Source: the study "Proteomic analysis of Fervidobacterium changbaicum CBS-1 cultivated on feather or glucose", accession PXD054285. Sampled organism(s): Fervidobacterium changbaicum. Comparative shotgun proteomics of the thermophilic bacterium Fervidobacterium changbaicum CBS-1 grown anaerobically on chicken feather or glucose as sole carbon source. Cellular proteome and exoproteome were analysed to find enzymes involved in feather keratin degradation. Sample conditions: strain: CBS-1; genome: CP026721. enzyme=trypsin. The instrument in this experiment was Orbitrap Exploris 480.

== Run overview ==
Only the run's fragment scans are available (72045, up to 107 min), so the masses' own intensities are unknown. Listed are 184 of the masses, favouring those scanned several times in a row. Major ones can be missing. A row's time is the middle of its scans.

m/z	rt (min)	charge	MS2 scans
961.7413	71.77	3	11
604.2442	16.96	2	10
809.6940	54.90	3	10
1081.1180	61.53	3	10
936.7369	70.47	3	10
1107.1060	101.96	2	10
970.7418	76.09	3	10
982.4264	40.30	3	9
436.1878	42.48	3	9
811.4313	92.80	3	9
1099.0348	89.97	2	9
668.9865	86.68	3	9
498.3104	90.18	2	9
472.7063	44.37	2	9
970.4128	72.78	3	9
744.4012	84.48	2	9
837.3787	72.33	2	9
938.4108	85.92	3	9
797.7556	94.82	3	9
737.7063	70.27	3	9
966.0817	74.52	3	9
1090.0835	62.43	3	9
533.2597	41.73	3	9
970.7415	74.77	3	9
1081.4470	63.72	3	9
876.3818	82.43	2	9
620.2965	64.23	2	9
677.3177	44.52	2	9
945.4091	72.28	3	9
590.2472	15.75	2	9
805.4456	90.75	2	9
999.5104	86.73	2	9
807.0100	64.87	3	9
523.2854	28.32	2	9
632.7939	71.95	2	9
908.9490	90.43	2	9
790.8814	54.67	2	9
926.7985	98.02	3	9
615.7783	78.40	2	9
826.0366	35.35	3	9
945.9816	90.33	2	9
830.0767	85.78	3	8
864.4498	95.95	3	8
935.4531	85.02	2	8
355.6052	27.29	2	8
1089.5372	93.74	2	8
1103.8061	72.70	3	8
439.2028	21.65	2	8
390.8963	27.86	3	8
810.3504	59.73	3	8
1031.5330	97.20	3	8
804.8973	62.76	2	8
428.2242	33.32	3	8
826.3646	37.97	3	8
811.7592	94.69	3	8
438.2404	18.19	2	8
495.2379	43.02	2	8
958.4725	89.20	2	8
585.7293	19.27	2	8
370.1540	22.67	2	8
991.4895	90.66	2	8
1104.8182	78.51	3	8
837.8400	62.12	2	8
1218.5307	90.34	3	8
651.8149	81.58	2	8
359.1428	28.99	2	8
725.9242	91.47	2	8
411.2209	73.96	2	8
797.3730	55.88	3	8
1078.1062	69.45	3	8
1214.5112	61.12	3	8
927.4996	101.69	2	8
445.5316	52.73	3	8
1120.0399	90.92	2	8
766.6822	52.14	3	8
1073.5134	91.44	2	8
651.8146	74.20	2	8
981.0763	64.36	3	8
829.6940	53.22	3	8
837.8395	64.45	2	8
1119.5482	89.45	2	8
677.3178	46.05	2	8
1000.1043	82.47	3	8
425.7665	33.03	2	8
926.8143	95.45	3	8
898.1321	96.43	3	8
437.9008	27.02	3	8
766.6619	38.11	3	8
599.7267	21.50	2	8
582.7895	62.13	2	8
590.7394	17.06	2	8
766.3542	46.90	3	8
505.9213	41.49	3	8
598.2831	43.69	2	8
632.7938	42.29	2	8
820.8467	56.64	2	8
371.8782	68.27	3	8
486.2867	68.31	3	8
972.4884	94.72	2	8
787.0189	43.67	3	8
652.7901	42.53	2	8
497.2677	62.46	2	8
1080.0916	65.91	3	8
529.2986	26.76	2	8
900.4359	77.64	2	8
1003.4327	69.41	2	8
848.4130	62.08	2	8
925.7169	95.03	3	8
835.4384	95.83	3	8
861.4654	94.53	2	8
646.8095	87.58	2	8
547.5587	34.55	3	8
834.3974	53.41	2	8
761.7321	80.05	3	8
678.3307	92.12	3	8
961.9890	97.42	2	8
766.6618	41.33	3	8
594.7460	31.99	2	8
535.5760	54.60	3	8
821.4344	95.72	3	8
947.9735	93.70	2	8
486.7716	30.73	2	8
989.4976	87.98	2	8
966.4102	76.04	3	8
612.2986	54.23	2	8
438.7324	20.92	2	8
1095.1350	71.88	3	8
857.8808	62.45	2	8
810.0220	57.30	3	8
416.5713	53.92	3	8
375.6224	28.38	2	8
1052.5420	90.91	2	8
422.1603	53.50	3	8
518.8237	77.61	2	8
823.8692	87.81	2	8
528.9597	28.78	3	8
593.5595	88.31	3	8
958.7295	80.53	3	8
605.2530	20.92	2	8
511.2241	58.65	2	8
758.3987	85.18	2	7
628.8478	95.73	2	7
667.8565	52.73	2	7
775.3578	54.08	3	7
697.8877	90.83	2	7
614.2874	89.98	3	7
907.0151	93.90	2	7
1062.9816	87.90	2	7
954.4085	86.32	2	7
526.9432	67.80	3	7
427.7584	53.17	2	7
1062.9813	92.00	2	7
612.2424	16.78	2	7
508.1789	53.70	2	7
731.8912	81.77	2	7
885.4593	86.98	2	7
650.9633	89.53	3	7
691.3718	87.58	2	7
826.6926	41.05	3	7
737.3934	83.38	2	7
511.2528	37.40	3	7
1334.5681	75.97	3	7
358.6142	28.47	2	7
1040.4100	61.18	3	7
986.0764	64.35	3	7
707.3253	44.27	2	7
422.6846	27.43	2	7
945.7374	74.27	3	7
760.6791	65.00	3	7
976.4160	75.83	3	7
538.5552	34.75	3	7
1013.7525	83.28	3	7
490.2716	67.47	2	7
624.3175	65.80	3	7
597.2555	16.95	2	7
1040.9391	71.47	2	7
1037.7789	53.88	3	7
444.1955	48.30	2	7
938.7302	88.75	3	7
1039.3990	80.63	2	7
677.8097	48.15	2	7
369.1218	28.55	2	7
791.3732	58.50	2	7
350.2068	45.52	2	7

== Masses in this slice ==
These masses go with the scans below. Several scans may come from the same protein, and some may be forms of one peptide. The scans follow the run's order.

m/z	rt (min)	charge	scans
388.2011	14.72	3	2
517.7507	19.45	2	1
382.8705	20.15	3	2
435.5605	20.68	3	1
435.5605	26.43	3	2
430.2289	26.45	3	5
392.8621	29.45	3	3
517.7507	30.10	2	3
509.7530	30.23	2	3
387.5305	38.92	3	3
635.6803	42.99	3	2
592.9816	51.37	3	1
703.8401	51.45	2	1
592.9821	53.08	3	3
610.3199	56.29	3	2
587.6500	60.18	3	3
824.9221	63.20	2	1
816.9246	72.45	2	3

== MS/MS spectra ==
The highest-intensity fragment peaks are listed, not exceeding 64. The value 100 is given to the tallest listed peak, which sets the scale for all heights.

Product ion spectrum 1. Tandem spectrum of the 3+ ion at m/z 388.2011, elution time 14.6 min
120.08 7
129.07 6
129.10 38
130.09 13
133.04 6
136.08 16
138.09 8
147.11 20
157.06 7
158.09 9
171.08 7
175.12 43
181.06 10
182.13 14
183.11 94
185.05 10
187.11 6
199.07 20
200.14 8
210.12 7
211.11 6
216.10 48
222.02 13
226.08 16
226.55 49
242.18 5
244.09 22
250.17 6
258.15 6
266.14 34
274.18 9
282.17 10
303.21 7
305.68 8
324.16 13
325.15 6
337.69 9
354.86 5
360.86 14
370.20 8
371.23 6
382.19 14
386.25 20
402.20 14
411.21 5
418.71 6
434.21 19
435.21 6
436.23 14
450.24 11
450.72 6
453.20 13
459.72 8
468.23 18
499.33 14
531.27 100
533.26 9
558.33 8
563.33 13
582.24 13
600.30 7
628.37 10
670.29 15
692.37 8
ID: QVNEELM(+15.99)RK
Probability: 99%
Protein: Ornithine carbamoyltransferase (argF, A0ABX5QQI8)
Fragment annotation:
| m/z | ion |
|---|---|
| 129.10 | y1-H2O |
| 130.09 | y1-NH3 |
| 147.11 | y1 |
| 200.14 | a2 |
| 210.12 | b2-H2O |
| 211.11 | b2-NH3 |
| 250.17 | y4-CH4SO 2+ |
| 282.17 | y4 2+ |
| 303.21 | y2 |
| 324.16 | b3-H2O |
| 325.15 | b3-NH3 |
| 337.69 | y5-H2O 2+ |
| 382.19 | precursor-H2O 3+ |
| 402.20 | y6-H2O 2+ |
| 411.21 | y6 2+ |
| 436.23 | y7-CH4SO 2+ |
| 450.24 | y3 |
| 453.20 | b4-H2O |
| 459.72 | y7-NH3 2+ |
| 468.23 | y7 2+ |
| 499.33 | y4-CH4SO |
| 563.33 | y4 |
| 582.24 | b5-H2O |
| 628.37 | y5-CH4SO |
| 692.37 | y5 |

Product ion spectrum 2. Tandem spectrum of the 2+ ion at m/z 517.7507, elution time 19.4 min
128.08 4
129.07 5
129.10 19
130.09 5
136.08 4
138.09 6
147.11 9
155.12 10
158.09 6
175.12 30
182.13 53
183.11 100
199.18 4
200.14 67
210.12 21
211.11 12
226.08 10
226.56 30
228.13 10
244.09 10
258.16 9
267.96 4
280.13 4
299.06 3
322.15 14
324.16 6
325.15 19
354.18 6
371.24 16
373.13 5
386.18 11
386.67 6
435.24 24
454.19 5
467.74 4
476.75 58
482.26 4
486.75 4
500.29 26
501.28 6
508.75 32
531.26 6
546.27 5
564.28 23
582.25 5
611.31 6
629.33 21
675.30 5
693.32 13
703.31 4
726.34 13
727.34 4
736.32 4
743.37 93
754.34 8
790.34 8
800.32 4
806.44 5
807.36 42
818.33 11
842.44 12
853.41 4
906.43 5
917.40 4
Relative to scan 1, this peptide measures about 128.09 Da lighter. Shifted by that mass: scan 1's y2 to 175.12 (y1 here), y3 to 322.15 (y2 here), y4 to 435.24 (y3 here), y5 to 564.28 (y4 here).
ID: QVNEELM(+15.99)R
Probability: 99%
Protein: Ornithine carbamoyltransferase (argF, A0ABX5QQI8)
Fragment annotation:
| m/z | ion |
|---|---|
| 158.09 | y1-NH3 |
| 175.12 | y1 |
| 200.14 | a2 |
| 210.12 | b2-H2O |
| 211.11 | b2-NH3 |
| 228.13 | b2 |
| 258.16 | y2-CH4SO |
| 322.15 | y2 |
| 324.16 | b3-H2O |
| 325.15 | b3-NH3 |
| 371.24 | y3-CH4SO |
| 373.13 | internal NEE |
| 435.24 | y3 |
| 454.19 | b4-NH3 |
| 508.75 | precursor-H2O 2+ |
| 546.27 | y4-H2O |
| 564.28 | y4 |
| 582.25 | b5-H2O |
| 629.33 | y5-CH4SO |
| 675.30 | y5-H2O |
| 693.32 | y5 |
| 743.37 | y6-CH4SO |
| 790.34 | y6-NH3 |
| 807.36 | y6 |
| 842.44 | y7-CH4SO |
| 906.43 | y7 |

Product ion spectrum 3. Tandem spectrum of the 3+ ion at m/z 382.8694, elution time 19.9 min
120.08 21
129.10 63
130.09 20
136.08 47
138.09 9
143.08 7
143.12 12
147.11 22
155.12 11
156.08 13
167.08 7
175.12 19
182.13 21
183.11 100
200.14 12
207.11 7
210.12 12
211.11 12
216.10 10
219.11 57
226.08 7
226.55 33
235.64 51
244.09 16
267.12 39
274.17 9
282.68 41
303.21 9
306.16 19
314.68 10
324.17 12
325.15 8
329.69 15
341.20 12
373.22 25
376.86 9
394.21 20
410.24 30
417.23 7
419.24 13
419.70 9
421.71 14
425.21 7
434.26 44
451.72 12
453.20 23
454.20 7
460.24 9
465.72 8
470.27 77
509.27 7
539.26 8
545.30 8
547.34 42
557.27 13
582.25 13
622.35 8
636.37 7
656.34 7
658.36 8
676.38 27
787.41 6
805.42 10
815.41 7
Against scan 1, the neutral mass is about 16.00 Da lighter. Shared peaks include scan 1's y1 and y2. Moved by the same mass, divided by the ion's charge: that scan's y3 to 434.26, y4 to 547.34, y4 2+ to 274.17, y5 to 676.38, y7 2+ to 460.24.
ID: QVNEELMRK
Probability: 99%
Protein: Ornithine carbamoyltransferase (argF, A0ABX5QQI8)
Fragment annotation:
| m/z | ion |
|---|---|
| 129.10 | y1-H2O |
| 130.09 | y1-NH3 |
| 147.11 | y1 |
| 200.14 | a2 |
| 210.12 | b2-H2O |
| 211.11 | b2-NH3 |
| 274.17 | y4 2+ |
| 303.21 | y2 |
| 324.17 | b3-H2O |
| 325.15 | b3-NH3 |
| 329.69 | y5-H2O 2+ |
| 376.86 | precursor-H2O 3+ |
| 394.21 | y6-H2O 2+ |
| 417.23 | y3-NH3 |
| 434.26 | y3 |
| 451.72 | y7-NH3 2+ |
| 453.20 | b4-H2O |
| 460.24 | y7 2+ |
| 547.34 | y4 |
| 582.25 | b5-H2O |
| 676.38 | y5 |
| 787.41 | y6-H2O |
| 805.42 | y6 |

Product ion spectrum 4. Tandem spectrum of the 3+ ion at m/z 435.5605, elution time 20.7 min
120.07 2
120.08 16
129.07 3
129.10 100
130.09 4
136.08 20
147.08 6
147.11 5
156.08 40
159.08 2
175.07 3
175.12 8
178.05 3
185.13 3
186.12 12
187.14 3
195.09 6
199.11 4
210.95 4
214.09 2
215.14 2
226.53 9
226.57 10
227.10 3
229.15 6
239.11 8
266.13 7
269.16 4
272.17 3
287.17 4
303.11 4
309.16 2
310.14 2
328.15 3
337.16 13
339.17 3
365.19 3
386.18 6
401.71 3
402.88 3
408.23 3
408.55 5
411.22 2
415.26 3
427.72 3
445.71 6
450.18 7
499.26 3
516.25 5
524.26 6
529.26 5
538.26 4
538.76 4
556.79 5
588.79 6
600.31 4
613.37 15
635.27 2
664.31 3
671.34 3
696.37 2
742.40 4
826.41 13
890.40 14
ID: KTGKPETIFM(+15.99)H
Probability: 99%
Protein: Ornithine carbamoyltransferase (argF, A0ABX5QQI8)
Fragment annotation:
| m/z | ion |
|---|---|
| 120.08 | immonium F |
| 156.08 | y1 |
| 239.11 | y2-CH4SO |
| 269.16 | b3-H2O |
| 287.17 | b3 |
| 303.11 | y2 |
| 310.14 | internal PET-H2O |
| 328.15 | internal PET |
| 386.18 | y3-CH4SO |
| 415.26 | b4 |
| 445.71 | y7 2+ |
| 450.18 | y3 |
| 499.26 | y4-CH4SO |
| 529.26 | y9-H2O 2+ |
| 538.26 | y9 2+ |
| 556.79 | y10-CH4SO 2+ |
| 588.79 | y10 2+ |
| 600.31 | y5-CH4SO |
| 664.31 | y5 |
| 742.40 | b7 |
| 826.41 | y7-CH4SO |
| 890.40 | y7 |

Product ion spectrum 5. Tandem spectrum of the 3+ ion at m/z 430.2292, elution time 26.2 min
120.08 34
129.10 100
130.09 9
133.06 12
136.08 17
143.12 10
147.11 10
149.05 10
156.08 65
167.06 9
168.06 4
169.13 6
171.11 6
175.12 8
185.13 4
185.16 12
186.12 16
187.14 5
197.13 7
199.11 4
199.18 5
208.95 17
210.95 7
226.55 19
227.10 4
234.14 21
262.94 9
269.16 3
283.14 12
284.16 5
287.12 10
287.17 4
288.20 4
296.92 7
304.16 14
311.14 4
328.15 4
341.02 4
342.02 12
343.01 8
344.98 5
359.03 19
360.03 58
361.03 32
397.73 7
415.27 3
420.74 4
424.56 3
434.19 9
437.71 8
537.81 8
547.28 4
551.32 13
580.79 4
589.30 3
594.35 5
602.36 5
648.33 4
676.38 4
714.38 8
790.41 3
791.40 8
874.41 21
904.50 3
Against scan 4, the neutral mass is about 15.99 Da lighter. The peaks in common include that scan's b3, b4 and y1. Shifted by that mass, divided by the ion's charge: scan 4's y2 to 287.12, y3 to 434.19, y5 to 648.33, y7 to 874.41, y7 2+ to 437.71.
ID: KTGKPETIFMH
Probability: 99%
Protein: Ornithine carbamoyltransferase (argF, A0ABX5QQI8)
Fragment annotation:
| m/z | ion |
|---|---|
| 120.08 | immonium F |
| 156.08 | y1 |
| 269.16 | b3-H2O |
| 287.12 | y2 |
| 287.17 | b3 |
| 328.15 | internal PET |
| 415.27 | b4 |
| 424.56 | precursor-NH3 3+ |
| 434.19 | y3 |
| 437.71 | y7 2+ |
| 547.28 | y4 |
| 580.79 | y10 2+ |
| 648.33 | y5 |
| 874.41 | y7 |

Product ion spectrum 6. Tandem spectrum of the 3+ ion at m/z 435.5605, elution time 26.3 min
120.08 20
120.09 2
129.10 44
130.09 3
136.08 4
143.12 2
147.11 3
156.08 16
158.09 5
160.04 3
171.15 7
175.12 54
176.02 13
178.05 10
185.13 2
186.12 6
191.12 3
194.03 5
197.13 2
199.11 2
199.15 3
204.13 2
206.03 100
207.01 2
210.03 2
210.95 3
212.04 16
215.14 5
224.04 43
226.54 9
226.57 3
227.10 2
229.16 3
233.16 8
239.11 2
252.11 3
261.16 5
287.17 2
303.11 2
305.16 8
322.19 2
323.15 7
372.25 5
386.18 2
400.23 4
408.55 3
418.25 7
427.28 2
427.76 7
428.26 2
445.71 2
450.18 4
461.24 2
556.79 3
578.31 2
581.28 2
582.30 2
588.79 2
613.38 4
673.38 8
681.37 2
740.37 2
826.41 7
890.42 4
The same precursor as scan 4, but 6 min later. Shared peaks include scan 4's b3, y1, y2, y3, y7, y7 2+ and y10 2+.
ID: KTGKPETIFM(+15.99)H
Probability: 70%
Protein: Ornithine carbamoyltransferase (argF, A0ABX5QQI8), if the peptide is right
Fragment annotation:
| m/z | ion |
|---|---|
| 120.08 | immonium F |
| 156.08 | y1 |
| 239.11 | y2-CH4SO |
| 287.17 | b3 |
| 303.11 | y2 |
| 386.18 | y3-CH4SO |
| 428.26 | b8 2+ |
| 445.71 | y7 2+ |
| 450.18 | y3 |
| 556.79 | y10-CH4SO 2+ |
| 588.79 | y10 2+ |
| 826.41 | y7-CH4SO |
| 890.42 | y7 |

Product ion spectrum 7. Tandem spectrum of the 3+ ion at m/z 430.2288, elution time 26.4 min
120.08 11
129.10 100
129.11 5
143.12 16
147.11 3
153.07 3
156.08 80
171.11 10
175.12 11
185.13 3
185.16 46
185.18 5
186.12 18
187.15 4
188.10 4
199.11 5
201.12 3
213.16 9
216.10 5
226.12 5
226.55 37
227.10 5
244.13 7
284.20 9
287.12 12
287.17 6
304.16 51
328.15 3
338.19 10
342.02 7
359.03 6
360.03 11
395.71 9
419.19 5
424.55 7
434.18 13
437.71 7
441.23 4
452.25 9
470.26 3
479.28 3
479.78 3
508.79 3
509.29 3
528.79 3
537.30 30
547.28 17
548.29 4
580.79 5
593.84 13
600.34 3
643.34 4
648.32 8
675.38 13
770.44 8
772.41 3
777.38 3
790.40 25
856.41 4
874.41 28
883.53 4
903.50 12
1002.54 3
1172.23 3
The same precursor as scan 5 and at about the same time. Recurring here: that scan's y1, y2, y3, y4, y5, y7, y7 2+ and y10 2+.
ID: KTGKPETIFMH
Probability: 99%
Protein: Ornithine carbamoyltransferase (argF, A0ABX5QQI8)
Fragment annotation:
| m/z | ion |
|---|---|
| 120.08 | immonium F |
| 156.08 | y1 |
| 287.12 | y2 |
| 287.17 | b3 |
| 328.15 | internal PET |
| 424.55 | precursor-NH3 3+ |
| 434.18 | y3 |
| 437.71 | y7 2+ |
| 441.23 | internal PETI |
| 547.28 | y4 |
| 580.79 | y10 2+ |
| 648.32 | y5 |
| 856.41 | y7-H2O |
| 874.41 | y7 |

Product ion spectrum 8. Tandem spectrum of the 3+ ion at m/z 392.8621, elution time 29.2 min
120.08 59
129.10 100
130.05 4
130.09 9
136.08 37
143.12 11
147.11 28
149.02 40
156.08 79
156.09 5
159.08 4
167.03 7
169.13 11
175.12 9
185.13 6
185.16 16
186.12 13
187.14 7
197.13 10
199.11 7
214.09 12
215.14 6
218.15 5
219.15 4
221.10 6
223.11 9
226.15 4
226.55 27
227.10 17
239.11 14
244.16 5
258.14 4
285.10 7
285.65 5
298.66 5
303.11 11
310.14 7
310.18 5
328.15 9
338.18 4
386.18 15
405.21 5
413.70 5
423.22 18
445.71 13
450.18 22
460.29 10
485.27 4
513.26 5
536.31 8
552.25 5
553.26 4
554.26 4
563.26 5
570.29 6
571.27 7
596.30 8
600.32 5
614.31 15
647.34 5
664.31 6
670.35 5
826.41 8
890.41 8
Compared with scan 4, the neutral mass is about 128.10 Da lighter. Recurring here: scan 4's y1, y2, y3, y5, y7 and y7 2+. Moved by the same mass: that scan's b3 to 159.08 (b2 here), b7 to 614.31 (b6 here).
ID: TGKPETIFM(+15.99)H
Probability: 99%
Protein: Ornithine carbamoyltransferase (argF, A0ABX5QQI8)
Fragment annotation:
| m/z | ion |
|---|---|
| 120.08 | immonium F |
| 156.08 | y1 |
| 159.08 | b2 |
| 239.11 | y2-CH4SO |
| 285.10 | y2-H2O |
| 298.66 | b6-H2O 2+ |
| 303.11 | y2 |
| 310.14 | internal PET-H2O |
| 328.15 | internal PET |
| 386.18 | y3-CH4SO |
| 445.71 | y7 2+ |
| 450.18 | y3 |
| 485.27 | a5 |
| 513.26 | b5 |
| 563.26 | y4 |
| 596.30 | b6-H2O |
| 600.32 | y5-CH4SO |
| 614.31 | b6 |
| 664.31 | y5 |
| 826.41 | y7-CH4SO |
| 890.41 | y7 |

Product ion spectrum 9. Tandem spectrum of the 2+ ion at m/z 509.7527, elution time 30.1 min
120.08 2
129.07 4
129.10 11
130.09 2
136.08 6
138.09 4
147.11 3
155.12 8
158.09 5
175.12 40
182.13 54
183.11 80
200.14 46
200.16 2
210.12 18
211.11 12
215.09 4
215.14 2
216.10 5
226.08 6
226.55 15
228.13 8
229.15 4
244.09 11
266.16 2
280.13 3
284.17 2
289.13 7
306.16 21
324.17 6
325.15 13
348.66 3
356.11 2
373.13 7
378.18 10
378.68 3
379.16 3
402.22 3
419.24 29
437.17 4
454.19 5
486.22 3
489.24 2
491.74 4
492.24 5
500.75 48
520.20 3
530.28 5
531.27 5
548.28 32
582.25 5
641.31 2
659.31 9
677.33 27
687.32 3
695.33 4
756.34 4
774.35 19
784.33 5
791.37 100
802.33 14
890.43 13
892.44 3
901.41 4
Against scan 2, the neutral mass is about 16.00 Da lighter. Recurring here: scan 2's b2 and y1. Moved by the same mass: that scan's y2 to 306.16, y3 to 419.24, y4 to 548.28, y5 to 677.33, y6 to 791.37.
ID: QVNEELMR
Probability: 99%
Protein: Ornithine carbamoyltransferase (argF, A0ABX5QQI8)
Fragment annotation:
| m/z | ion |
|---|---|
| 158.09 | y1-NH3 |
| 175.12 | y1 |
| 200.14 | a2 |
| 210.12 | b2-H2O |
| 211.11 | b2-NH3 |
| 216.10 | internal NE-CO |
| 226.08 | internal NE-H2O |
| 228.13 | b2 |
| 244.09 | internal NE |
| 289.13 | y2-NH3 |
| 306.16 | y2 |
| 324.17 | b3-H2O |
| 325.15 | b3-NH3 |
| 373.13 | internal NEE |
| 402.22 | y3-NH3 |
| 419.24 | y3 |
| 454.19 | b4-NH3 |
| 486.22 | internal NEEL |
| 500.75 | precursor-H2O 2+ |
| 530.28 | y4-H2O |
| 548.28 | y4 |
| 582.25 | b5-H2O |
| 659.31 | y5-H2O |
| 677.33 | y5 |
| 695.33 | b6-H2O |
| 774.35 | y6-NH3 |
| 791.37 | y6 |
| 890.43 | y7 |

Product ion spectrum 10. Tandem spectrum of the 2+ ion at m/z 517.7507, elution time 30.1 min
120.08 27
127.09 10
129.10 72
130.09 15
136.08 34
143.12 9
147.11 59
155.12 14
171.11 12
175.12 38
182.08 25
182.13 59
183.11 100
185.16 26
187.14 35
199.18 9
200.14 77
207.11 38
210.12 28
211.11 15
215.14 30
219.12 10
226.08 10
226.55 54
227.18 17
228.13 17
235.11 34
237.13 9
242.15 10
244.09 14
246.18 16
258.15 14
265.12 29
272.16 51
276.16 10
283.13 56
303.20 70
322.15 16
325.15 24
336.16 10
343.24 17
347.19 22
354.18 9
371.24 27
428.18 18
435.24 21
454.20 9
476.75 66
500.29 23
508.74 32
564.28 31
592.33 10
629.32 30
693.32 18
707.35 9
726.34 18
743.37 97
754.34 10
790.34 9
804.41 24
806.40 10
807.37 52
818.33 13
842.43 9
Same precursor as scan 2, but 11 min later. Recurring here: that scan's b2, y1, y2, y3, y4, y5 and y6.
ID: QVNEELM(+15.99)R
Probability: 99%
Protein: Ornithine carbamoyltransferase (argF, A0ABX5QQI8)
Fragment annotation:
| m/z | ion |
|---|---|
| 175.12 | y1 |
| 200.14 | a2 |
| 210.12 | b2-H2O |
| 211.11 | b2-NH3 |
| 228.13 | b2 |
| 322.15 | y2 |
| 325.15 | b3-NH3 |
| 435.24 | y3 |
| 454.20 | b4-NH3 |
| 508.74 | precursor-H2O 2+ |
| 564.28 | y4 |
| 629.32 | y5-CH4SO |
| 693.32 | y5 |
| 743.37 | y6-CH4SO |
| 790.34 | y6-NH3 |
| 807.37 | y6 |
| 842.43 | y7-CH4SO |

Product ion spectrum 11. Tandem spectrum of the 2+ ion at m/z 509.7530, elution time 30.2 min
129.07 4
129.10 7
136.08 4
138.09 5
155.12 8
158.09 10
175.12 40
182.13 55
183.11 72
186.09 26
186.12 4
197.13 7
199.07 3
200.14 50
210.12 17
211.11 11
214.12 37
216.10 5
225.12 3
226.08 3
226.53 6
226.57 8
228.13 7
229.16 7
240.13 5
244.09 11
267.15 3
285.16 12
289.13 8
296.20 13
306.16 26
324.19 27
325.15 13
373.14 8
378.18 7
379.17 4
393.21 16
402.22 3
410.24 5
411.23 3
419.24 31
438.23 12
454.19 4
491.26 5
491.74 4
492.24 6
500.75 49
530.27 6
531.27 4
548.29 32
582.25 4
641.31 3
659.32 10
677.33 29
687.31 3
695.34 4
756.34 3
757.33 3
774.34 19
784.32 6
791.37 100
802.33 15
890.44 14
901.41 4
The same precursor as scan 9 and at about the same time. Shared peaks include that scan's b2, y1, y2, y3, y4, y5, y6 and y7.
ID: QVNEELMR
Probability: 99%
Protein: Ornithine carbamoyltransferase (argF, A0ABX5QQI8)
Fragment annotation:
| m/z | ion |
|---|---|
| 158.09 | y1-NH3 |
| 175.12 | y1 |
| 186.12 | internal VN-CO |
| 200.14 | a2 |
| 210.12 | b2-H2O |
| 211.11 | b2-NH3 |
| 214.12 | internal VN |
| 216.10 | internal NE-CO |
| 226.08 | internal NE-H2O |
| 228.13 | b2 |
| 244.09 | internal NE |
| 289.13 | y2-NH3 |
| 306.16 | y2 |
| 325.15 | b3-NH3 |
| 373.14 | internal NEE |
| 402.22 | y3-NH3 |
| 419.24 | y3 |
| 454.19 | b4-NH3 |
| 500.75 | precursor-H2O 2+ |
| 530.27 | y4-H2O |
| 548.29 | y4 |
| 582.25 | b5-H2O |
| 659.32 | y5-H2O |
| 677.33 | y5 |
| 695.34 | b6-H2O |
| 774.34 | y6-NH3 |
| 791.37 | y6 |
| 890.44 | y7 |

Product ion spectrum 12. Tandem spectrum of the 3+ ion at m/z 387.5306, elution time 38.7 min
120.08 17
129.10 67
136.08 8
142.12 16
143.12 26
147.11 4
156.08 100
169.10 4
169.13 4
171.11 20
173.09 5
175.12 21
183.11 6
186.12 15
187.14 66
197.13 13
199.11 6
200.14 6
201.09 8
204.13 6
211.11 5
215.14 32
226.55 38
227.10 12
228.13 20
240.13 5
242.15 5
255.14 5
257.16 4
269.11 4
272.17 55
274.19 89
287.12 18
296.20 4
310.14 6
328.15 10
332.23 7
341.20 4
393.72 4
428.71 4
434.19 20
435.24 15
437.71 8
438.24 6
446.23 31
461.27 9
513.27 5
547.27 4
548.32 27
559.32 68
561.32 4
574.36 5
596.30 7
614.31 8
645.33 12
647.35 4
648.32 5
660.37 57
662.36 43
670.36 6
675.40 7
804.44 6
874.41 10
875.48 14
Relative to scan 8, this peptide measures about 15.99 Da lighter. Shared peaks include that scan's b5, b6 and y1. Moved by the same mass, divided by the ion's charge: scan 8's y2 to 287.12, y3 to 434.19, y4 to 547.27, y7 to 874.41, y7 2+ to 437.71.
ID: TGKPETIFMH
Probability: 99%
Protein: Ornithine carbamoyltransferase (argF, A0ABX5QQI8)
Fragment annotation:
| m/z | ion |
|---|---|
| 120.08 | immonium F |
| 156.08 | y1 |
| 269.11 | y2-H2O |
| 287.12 | y2 |
| 428.71 | y7-H2O 2+ |
| 434.19 | y3 |
| 437.71 | y7 2+ |
| 513.27 | b5 |
| 547.27 | y4 |
| 596.30 | b6-H2O |
| 614.31 | b6 |
| 874.41 | y7 |

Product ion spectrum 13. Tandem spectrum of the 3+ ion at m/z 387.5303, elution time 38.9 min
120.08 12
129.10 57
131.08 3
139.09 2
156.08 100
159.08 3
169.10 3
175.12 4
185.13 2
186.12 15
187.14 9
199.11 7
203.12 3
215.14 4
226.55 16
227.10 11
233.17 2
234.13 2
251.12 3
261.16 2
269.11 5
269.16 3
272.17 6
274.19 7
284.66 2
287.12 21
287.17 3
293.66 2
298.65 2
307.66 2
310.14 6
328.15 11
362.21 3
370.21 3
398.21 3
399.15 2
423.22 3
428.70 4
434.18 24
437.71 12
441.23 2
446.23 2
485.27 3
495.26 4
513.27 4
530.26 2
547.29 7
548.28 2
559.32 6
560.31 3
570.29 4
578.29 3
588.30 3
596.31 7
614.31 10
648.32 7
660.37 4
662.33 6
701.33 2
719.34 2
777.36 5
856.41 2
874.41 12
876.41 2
Same precursor as scan 12 and at about the same time. The peaks in common include that scan's b5, b6, y1, y2, y3, y7 and y7 2+.
ID: TGKPETIFMH
Probability: 99%
Protein: Ornithine carbamoyltransferase (argF, A0ABX5QQI8)
Fragment annotation:
| m/z | ion |
|---|---|
| 120.08 | immonium F |
| 131.08 | a2 |
| 156.08 | y1 |
| 159.08 | b2 |
| 186.12 | internal GK |
| 187.14 | internal TI-CO |
| 199.11 | internal PE-CO |
| 215.14 | internal TI |
| 227.10 | internal PE |
| 233.17 | internal IF-CO |
| 261.16 | internal IF |
| 269.11 | y2-H2O |
| 269.16 | b3-H2O |
| 287.12 | y2 |
| 287.17 | b3 |
| 298.65 | b6-H2O 2+ |
| 307.66 | b6 2+ |
| 310.14 | internal PET-H2O |
| 328.15 | internal PET |
| 362.21 | internal TIF |
| 428.70 | y7-H2O 2+ |
| 434.18 | y3 |
| 437.71 | y7 2+ |
| 441.23 | internal PETI |
| 485.27 | a5 |
| 495.26 | b5-H2O |
| 513.27 | b5 |
| 588.30 | internal PETIF |
| 596.31 | b6-H2O |
| 614.31 | b6 |
| 648.32 | y5 |
| 719.34 | internal PETIFM |
| 777.36 | y6 |
| 856.41 | y7-H2O |
| 874.41 | y7 |

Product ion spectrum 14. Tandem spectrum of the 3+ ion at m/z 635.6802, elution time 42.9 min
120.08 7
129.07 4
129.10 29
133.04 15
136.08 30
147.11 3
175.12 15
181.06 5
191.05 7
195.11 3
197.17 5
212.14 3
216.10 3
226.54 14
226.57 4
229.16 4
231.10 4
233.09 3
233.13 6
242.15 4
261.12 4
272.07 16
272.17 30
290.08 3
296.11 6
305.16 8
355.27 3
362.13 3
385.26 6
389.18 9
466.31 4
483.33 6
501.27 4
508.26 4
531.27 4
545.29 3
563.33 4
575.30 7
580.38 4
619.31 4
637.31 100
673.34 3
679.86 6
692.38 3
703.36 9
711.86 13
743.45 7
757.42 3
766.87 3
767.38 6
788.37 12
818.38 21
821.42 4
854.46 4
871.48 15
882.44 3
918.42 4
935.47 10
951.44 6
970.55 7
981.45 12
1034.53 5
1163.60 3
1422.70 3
Relative to scan 1, this peptide measures about 742.44 Da heavier. Shared peaks include scan 1's y1, y4 and y5.
ID: KLLQPYQVNEELM(+15.99)RK
Probability: 99%
Protein: Ornithine carbamoyltransferase (argF, A0ABX5QQI8)
Fragment annotation:
| m/z | ion |
|---|---|
| 129.10 | y1-H2O |
| 136.08 | immonium Y |
| 147.11 | y1 |
| 355.27 | b3 |
| 466.31 | b4-NH3 |
| 483.33 | b4 |
| 563.33 | y4 |
| 580.38 | b5 |
| 679.86 | y11-CH4SO 2+ |
| 692.38 | y5 |
| 711.86 | y11 2+ |
| 743.45 | b6 |
| 757.42 | y6-CH4SO |
| 766.87 | y12-H2O 2+ |
| 767.38 | y12-NH3 2+ |
| 821.42 | y6 |
| 918.42 | y7-NH3 |
| 935.47 | y7 |
| 1034.53 | y8 |
| 1422.70 | y11 |

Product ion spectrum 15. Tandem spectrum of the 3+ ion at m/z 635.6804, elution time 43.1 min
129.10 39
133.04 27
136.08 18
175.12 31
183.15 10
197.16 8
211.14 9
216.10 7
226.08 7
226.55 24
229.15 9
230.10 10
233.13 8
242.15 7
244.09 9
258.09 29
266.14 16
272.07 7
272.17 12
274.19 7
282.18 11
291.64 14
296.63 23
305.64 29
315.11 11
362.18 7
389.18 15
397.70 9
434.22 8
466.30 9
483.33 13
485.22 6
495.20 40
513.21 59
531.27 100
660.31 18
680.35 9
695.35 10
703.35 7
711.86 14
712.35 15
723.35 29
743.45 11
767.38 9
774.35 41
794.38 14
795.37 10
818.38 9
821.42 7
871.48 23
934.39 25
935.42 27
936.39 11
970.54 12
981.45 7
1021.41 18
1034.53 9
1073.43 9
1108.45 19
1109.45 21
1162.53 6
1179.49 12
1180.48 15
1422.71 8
Same precursor as scan 14 and at about the same time. Shared peaks include scan 14's b4, b6, y6, y8, y11 and y11 2+.
ID: KLLQPYQVNEELM(+15.99)RK
Probability: 90%
Protein: Ornithine carbamoyltransferase (argF, A0ABX5QQI8)
Fragment annotation:
| m/z | ion |
|---|---|
| 129.10 | y1-H2O |
| 136.08 | immonium Y |
| 282.18 | b5-NH3 2+ |
| 466.30 | b4-NH3 |
| 483.33 | b4 |
| 703.35 | y11-NH3 2+ |
| 711.86 | y11 2+ |
| 712.35 | y11 2+ iso1 |
| 743.45 | b6 |
| 767.38 | y12-NH3 2+ |
| 821.42 | y6 |
| 1034.53 | y8 |
| 1422.71 | y11 |

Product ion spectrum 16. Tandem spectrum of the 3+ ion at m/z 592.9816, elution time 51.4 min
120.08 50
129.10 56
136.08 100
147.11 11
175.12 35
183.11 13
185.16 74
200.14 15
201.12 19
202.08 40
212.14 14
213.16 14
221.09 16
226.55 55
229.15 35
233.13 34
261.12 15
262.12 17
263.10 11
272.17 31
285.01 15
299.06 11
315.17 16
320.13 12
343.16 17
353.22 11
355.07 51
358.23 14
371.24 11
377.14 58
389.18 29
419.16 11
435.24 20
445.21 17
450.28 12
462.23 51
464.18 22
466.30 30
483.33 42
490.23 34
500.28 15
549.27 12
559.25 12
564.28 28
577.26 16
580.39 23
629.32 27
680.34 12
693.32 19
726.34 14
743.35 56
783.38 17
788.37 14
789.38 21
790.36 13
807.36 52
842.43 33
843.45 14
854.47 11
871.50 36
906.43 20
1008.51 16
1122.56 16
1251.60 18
Against scan 14, this peptide measures about 128.10 Da lighter. Shared peaks include scan 14's b4 and b5. Moved by the same mass: that scan's y4 to 435.24 (y3 here), y5 to 564.28 (y4 here), y6 to 693.32 (y5 here), y7 to 807.36 (y6 here), y8 to 906.43 (y7 here).
ID: KLLQPYQVNEELM(+15.99)R
Probability: 99%
Protein: Ornithine carbamoyltransferase (argF, A0ABX5QQI8)
Fragment annotation:
| m/z | ion |
|---|---|
| 136.08 | immonium Y |
| 175.12 | y1 |
| 343.16 | internal VNE |
| 371.24 | y3-CH4SO |
| 389.18 | internal QPY |
| 435.24 | y3 |
| 445.21 | y7-NH3 2+ |
| 466.30 | b4-NH3 |
| 483.33 | b4 |
| 500.28 | y4-CH4SO |
| 564.28 | y4 |
| 580.39 | b5 |
| 629.32 | y5-CH4SO |
| 693.32 | y5 |
| 807.36 | y6 |
| 842.43 | y7-CH4SO |
| 854.47 | b7-NH3 |
| 871.50 | b7 |
| 906.43 | y7 |
Likely interfering peptide: VISNIENSQLDDFKR [z=3] - b2 213.16, y3 450.28, y5 680.34, y8 1008.51, y10 1251.60

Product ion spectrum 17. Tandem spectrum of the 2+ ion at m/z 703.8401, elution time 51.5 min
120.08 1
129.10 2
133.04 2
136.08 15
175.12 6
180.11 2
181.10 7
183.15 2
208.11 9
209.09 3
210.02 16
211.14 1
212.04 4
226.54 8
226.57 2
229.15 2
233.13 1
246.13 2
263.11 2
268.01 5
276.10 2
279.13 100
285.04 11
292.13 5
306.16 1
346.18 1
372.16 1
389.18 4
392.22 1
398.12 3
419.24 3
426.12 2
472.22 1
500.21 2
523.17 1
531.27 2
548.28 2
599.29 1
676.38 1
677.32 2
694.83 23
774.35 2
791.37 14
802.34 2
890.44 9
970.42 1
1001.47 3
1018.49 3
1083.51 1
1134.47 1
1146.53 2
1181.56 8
Compared with scan 11, the neutral mass is about 388.17 Da heavier. Shared peaks include scan 11's y1, y2, y3, y4, y5, y6 and y7.
ID: QPYQVNEELMR
Probability: 99%
Protein: Ornithine carbamoyltransferase (argF, A0ABX5QQI8)
Fragment annotation:
| m/z | ion |
|---|---|
| 136.08 | immonium Y |
| 175.12 | y1 |
| 208.11 | b2-H2O |
| 209.09 | b2-NH3 |
| 306.16 | y2 |
| 372.16 | b3-NH3 |
| 389.18 | b3 |
| 419.24 | y3 |
| 500.21 | b4-NH3 |
| 548.28 | y4 |
| 677.32 | y5 |
| 694.83 | precursor-H2O 2+ |
| 774.35 | y6-NH3 |
| 791.37 | y6 |
| 890.44 | y7 |
| 970.42 | b8-H2O |
| 1001.47 | y8-NH3 |
| 1018.49 | y8 |
| 1083.51 | b9-H2O |
| 1181.56 | y9 |

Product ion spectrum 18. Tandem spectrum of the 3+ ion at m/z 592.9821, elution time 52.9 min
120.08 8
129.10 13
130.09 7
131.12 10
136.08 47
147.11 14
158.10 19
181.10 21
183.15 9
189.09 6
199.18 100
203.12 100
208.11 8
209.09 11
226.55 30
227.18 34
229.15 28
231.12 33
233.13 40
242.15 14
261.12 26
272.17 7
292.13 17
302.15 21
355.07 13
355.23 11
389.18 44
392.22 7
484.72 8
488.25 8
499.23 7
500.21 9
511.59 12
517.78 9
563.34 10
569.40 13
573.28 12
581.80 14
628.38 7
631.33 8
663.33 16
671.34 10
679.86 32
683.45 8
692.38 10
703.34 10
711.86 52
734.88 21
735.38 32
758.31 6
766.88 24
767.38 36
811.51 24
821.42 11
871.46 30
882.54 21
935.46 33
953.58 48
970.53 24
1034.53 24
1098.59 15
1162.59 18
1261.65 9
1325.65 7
Compared with scan 14, this peptide measures about 128.09 Da lighter. Recurring here: scan 14's y1, y4, y5, y6, y7, y8 and y11 2+. Shifted by that mass: that scan's b3 to 227.18 (b2 here), b4 to 355.23 (b3 here).
ID: LLQPYQVNEELM(+15.99)RK
Probability: 99%
Protein: Ornithine carbamoyltransferase (argF, A0ABX5QQI8)
Fragment annotation:
| m/z | ion |
|---|---|
| 129.10 | y1-H2O |
| 130.09 | y1-NH3 |
| 136.08 | immonium Y |
| 147.11 | y1 |
| 199.18 | a2 |
| 227.18 | b2 |
| 355.23 | b3 |
| 389.18 | internal QPY |
| 488.25 | internal PYQV |
| 563.34 | y4 |
| 573.28 | y9-NH3 2+ |
| 581.80 | y9 2+ |
| 628.38 | y5-CH4SO |
| 631.33 | y10-CH4SO 2+ |
| 663.33 | y10 2+ |
| 679.86 | y11-CH4SO 2+ |
| 692.38 | y5 |
| 703.34 | y11-NH3 2+ |
| 711.86 | y11 2+ |
| 766.88 | y12-H2O 2+ |
| 767.38 | y12-NH3 2+ |
| 821.42 | y6 |
| 871.46 | y7-CH4SO |
| 935.46 | y7 |
| 970.53 | y8-CH4SO |
| 1034.53 | y8 |
| 1098.59 | y9-CH4SO |
| 1162.59 | y9 |
| 1261.65 | y10-CH4SO |
| 1325.65 | y10 |
Likely interfering peptide: MVAAGANPILVK [z=2] - b3 302.15, y5 569.40, y6 683.45, y9 882.54, y10 953.58

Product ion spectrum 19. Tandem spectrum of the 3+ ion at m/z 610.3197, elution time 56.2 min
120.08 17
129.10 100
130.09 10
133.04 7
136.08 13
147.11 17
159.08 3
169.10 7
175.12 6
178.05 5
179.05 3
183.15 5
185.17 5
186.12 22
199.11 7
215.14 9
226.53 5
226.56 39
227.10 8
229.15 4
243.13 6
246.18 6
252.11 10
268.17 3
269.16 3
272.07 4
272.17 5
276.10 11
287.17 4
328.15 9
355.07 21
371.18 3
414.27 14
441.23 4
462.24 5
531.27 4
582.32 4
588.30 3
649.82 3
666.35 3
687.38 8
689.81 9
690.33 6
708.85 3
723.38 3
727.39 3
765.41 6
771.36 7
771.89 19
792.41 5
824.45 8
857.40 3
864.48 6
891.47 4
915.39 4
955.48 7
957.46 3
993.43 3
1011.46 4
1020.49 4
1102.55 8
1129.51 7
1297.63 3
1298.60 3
Compared with scan 12, this peptide measures about 668.37 Da heavier. Shifted by that mass, divided by the ion's charge: that scan's y1 to 824.45 (y7 here), y2 to 955.48 (y8 here), y3 to 1102.55 (y9 here), y7 2+ to 771.89 (y13 2+ here).
ID: TGKPETIFMHC(+57.02)LPAVK
Probability: 99%
Protein: Ornithine carbamoyltransferase (argF, A0ABX5QQI8)
Fragment annotation:
| m/z | ion |
|---|---|
| 120.08 | immonium F |
| 129.10 | y1-H2O |
| 130.09 | y1-NH3 |
| 133.04 | immonium C(cam) |
| 147.11 | y1 |
| 159.08 | b2 |
| 229.15 | y2-NH3 |
| 246.18 | y2 |
| 268.17 | internal PAV |
| 269.16 | b3-H2O |
| 287.17 | b3 |
| 328.15 | internal PET |
| 414.27 | y4 |
| 588.30 | internal PETIF |
| 687.38 | y6 |
| 723.38 | y12 2+ |
| 727.39 | b7 |
| 771.89 | y13 2+ |
| 824.45 | y7 |
| 955.48 | y8 |
| 1102.55 | y9 |

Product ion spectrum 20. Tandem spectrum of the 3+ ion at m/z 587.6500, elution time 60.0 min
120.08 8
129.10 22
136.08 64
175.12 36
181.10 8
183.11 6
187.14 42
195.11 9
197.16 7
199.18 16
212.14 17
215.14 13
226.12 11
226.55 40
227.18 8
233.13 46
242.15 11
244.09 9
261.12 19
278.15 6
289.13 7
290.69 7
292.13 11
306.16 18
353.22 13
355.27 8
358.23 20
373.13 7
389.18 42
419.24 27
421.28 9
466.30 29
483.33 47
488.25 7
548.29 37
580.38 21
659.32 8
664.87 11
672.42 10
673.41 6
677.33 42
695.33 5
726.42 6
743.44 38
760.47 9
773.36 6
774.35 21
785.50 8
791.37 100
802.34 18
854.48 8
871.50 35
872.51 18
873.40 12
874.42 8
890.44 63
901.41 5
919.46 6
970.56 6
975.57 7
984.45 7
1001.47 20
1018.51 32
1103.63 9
Against scan 16, the neutral mass is about 15.99 Da lighter. The peaks in common include that scan's b4, b5, b7 and y1. Shifted by that mass: scan 16's y3 to 419.24, y4 to 548.29, y5 to 677.33, y6 to 791.37, y7 to 890.44.
ID: KLLQPYQVNEELMR
Probability: 99%
Protein: Ornithine carbamoyltransferase (argF, A0ABX5QQI8)
Fragment annotation:
| m/z | ion |
|---|---|
| 136.08 | immonium Y |
| 175.12 | y1 |
| 199.18 | internal LL-CO |
| 226.12 | internal QP |
| 227.18 | internal LL |
| 233.13 | internal PY-CO |
| 244.09 | internal NE |
| 261.12 | internal PY |
| 289.13 | y2-NH3 |
| 290.69 | b5 2+ |
| 292.13 | internal YQ |
| 306.16 | y2 |
| 355.27 | b3 |
| 373.13 | internal NEE |
| 389.18 | internal QPY |
| 419.24 | y3 |
| 466.30 | b4-NH3 |
| 483.33 | b4 |
| 488.25 | internal PYQV |
| 548.29 | y4 |
| 580.38 | b5 |
| 659.32 | y5-H2O |
| 677.33 | y5 |
| 695.33 | y11-NH3 2+ |
| 726.42 | b6-NH3 |
| 743.44 | b6 |
| 773.36 | y6-H2O |
| 774.35 | y6-NH3 |
| 791.37 | y6 |
| 854.48 | b7-NH3 |
| 871.50 | b7 |
| 873.40 | y7-NH3 |
| 890.44 | y7 |
| 970.56 | b8 |
| 1001.47 | y8-NH3 |

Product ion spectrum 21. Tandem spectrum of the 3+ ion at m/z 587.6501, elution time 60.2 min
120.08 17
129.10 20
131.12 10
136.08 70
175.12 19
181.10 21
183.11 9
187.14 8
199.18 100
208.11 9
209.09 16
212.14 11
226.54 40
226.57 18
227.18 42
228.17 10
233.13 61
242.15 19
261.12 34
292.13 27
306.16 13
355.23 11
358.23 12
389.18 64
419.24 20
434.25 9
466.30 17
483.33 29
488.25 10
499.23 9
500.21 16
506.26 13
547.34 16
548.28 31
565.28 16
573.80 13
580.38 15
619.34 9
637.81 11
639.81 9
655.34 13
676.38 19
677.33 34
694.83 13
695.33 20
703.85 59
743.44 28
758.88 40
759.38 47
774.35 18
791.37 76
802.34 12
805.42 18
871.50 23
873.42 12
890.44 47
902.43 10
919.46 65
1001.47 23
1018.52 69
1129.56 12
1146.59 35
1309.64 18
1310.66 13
Compared with scan 18, the neutral mass is about 16.00 Da lighter. Recurring here: scan 18's b2 and b3. Moved by the same mass: scan 18's y4 to 547.34, y5 to 676.38, y6 to 805.42, y7 to 919.46, y8 to 1018.52.
ID: LLQPYQVNEELMRK
Probability: 90%
Not ruled out: KLLQPYQVNEELMR, 10%
Protein: Ornithine carbamoyltransferase (argF, A0ABX5QQI8)
Fragment annotation, assuming the first:
| m/z | ion |
|---|---|
| 129.10 | y1-H2O |
| 136.08 | immonium Y |
| 199.18 | a2 |
| 227.18 | b2 |
| 233.13 | internal PY-CO |
| 242.15 | internal LQ |
| 261.12 | internal PY |
| 292.13 | internal YQ |
| 355.23 | b3 |
| 389.18 | internal QPY |
| 434.25 | y3 |
| 488.25 | internal PYQV |
| 547.34 | y4 |
| 565.28 | y9-NH3 2+ |
| 573.80 | y9 2+ |
| 655.34 | y10 2+ |
| 676.38 | y5 |
| 695.33 | y11-NH3 2+ |
| 703.85 | y11 2+ |
| 758.88 | y12-H2O 2+ |
| 759.38 | y12-NH3 2+ |
| 805.42 | y6 |
| 902.43 | y7-NH3 |
| 919.46 | y7 |
| 1018.52 | y8 |
| 1129.56 | y9-NH3 |
| 1146.59 | y9 |
| 1309.64 | y10 |
| 1310.66 | b11-NH3 |

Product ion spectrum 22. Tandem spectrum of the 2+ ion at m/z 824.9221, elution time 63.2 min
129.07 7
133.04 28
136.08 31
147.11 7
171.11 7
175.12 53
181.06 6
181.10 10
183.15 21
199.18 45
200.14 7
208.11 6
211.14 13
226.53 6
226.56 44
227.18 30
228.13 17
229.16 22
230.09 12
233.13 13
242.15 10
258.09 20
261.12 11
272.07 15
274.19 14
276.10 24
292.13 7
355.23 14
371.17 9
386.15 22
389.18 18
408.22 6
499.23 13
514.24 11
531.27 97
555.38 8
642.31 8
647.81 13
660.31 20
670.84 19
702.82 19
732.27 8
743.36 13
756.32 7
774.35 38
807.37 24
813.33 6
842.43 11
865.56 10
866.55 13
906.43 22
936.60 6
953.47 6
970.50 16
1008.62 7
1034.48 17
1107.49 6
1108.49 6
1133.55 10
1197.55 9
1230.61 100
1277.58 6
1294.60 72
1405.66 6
Relative to scan 16, the neutral mass is about 128.09 Da lighter. Recurring here: that scan's y1, y6 and y7. Shifted by that mass: scan 16's b4 to 355.23 (b3 here).
ID: LLQPYQVNEELM(+15.99)R
Probability: 99%
Protein: Ornithine carbamoyltransferase (argF, A0ABX5QQI8)
Fragment annotation:
| m/z | ion |
|---|---|
| 136.08 | immonium Y |
| 175.12 | y1 |
| 199.18 | a2 |
| 227.18 | b2 |
| 355.23 | b3 |
| 389.18 | internal QPY |
| 647.81 | y10 2+ |
| 702.82 | y11-H2O 2+ |
| 807.37 | y6 |
| 842.43 | y7-CH4SO |
| 906.43 | y7 |
| 970.50 | y8-CH4SO |
| 1034.48 | y8 |
| 1133.55 | y9-CH4SO |
| 1197.55 | y9 |
| 1230.61 | y10-CH4SO |
| 1277.58 | y10-NH3 |
| 1294.60 | y10 |
| 1405.66 | y11-NH3 |

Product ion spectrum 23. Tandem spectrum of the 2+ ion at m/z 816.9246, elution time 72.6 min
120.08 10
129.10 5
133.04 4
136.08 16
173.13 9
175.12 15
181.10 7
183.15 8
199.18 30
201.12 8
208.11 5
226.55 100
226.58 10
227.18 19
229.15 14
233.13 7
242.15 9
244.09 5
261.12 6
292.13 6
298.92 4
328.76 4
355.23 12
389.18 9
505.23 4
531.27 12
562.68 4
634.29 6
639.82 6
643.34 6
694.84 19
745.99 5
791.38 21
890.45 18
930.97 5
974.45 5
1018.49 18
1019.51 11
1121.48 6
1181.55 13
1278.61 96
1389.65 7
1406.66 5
Compared with scan 22, this peptide measures about 15.99 Da lighter. Recurring here: scan 22's b2, b3 and y1. Shifted by that mass: scan 22's y6 to 791.38, y7 to 890.45, y8 to 1018.49, y9 to 1181.55, y10 to 1278.61.
ID: LLQPYQVNEELMR
Probability: 99%
Protein: Ornithine carbamoyltransferase (argF, A0ABX5QQI8)
Fragment annotation:
| m/z | ion |
|---|---|
| 136.08 | immonium Y |
| 175.12 | y1 |
| 199.18 | a2 |
| 227.18 | b2 |
| 233.13 | internal PY-CO |
| 242.15 | internal LQ |
| 244.09 | internal NE |
| 261.12 | internal PY |
| 292.13 | internal YQ |
| 355.23 | b3 |
| 389.18 | internal QPY |
| 531.27 | y4-NH3 |
| 639.82 | y10 2+ |
| 694.84 | y11-H2O 2+ |
| 791.38 | y6 |
| 890.45 | y7 |
| 1018.49 | y8 |
| 1181.55 | y9 |
| 1278.61 | y10 |
| 1389.65 | y11-NH3 |
| 1406.66 | y11 |

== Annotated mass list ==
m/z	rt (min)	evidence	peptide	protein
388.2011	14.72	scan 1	QVNEELM(+15.99)RK	argF
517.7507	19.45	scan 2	QVNEELM(+15.99)R	argF
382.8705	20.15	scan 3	QVNEELMRK	argF
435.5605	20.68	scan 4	KTGKPETIFM(+15.99)H	argF
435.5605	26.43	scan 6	KTGKPETIFM(+15.99)H (uncertain)	argF, if the peptide is right
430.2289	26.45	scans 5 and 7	KTGKPETIFMH	argF
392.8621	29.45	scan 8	TGKPETIFM(+15.99)H	argF
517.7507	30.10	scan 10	QVNEELM(+15.99)R	argF
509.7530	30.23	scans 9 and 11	QVNEELMR	argF
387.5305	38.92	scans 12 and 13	TGKPETIFMH	argF
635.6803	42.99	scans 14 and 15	KLLQPYQVNEELM(+15.99)RK	argF
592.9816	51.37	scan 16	KLLQPYQVNEELM(+15.99)R	argF
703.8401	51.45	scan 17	QPYQVNEELMR	argF
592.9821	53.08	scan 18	LLQPYQVNEELM(+15.99)RK	argF
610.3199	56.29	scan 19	TGKPETIFMHC(+57.02)LPAVK	argF
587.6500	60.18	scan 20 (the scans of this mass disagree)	KLLQPYQVNEELMR	argF
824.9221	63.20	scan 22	LLQPYQVNEELM(+15.99)R	argF
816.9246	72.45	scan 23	LLQPYQVNEELMR	argF

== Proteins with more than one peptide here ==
- Scans 1, 2, 3, 4, 5, 7, 8, 9, 10, 11, 12, 13, 14, 15, 16, 17, 18, 19, 20, 21, 22 and 23: 10 peptides of Ornithine carbamoyltransferase (argF, A0ABX5QQI8). These scans cover residues 247-277 of its 313 residues. Scan 6 may belong here too.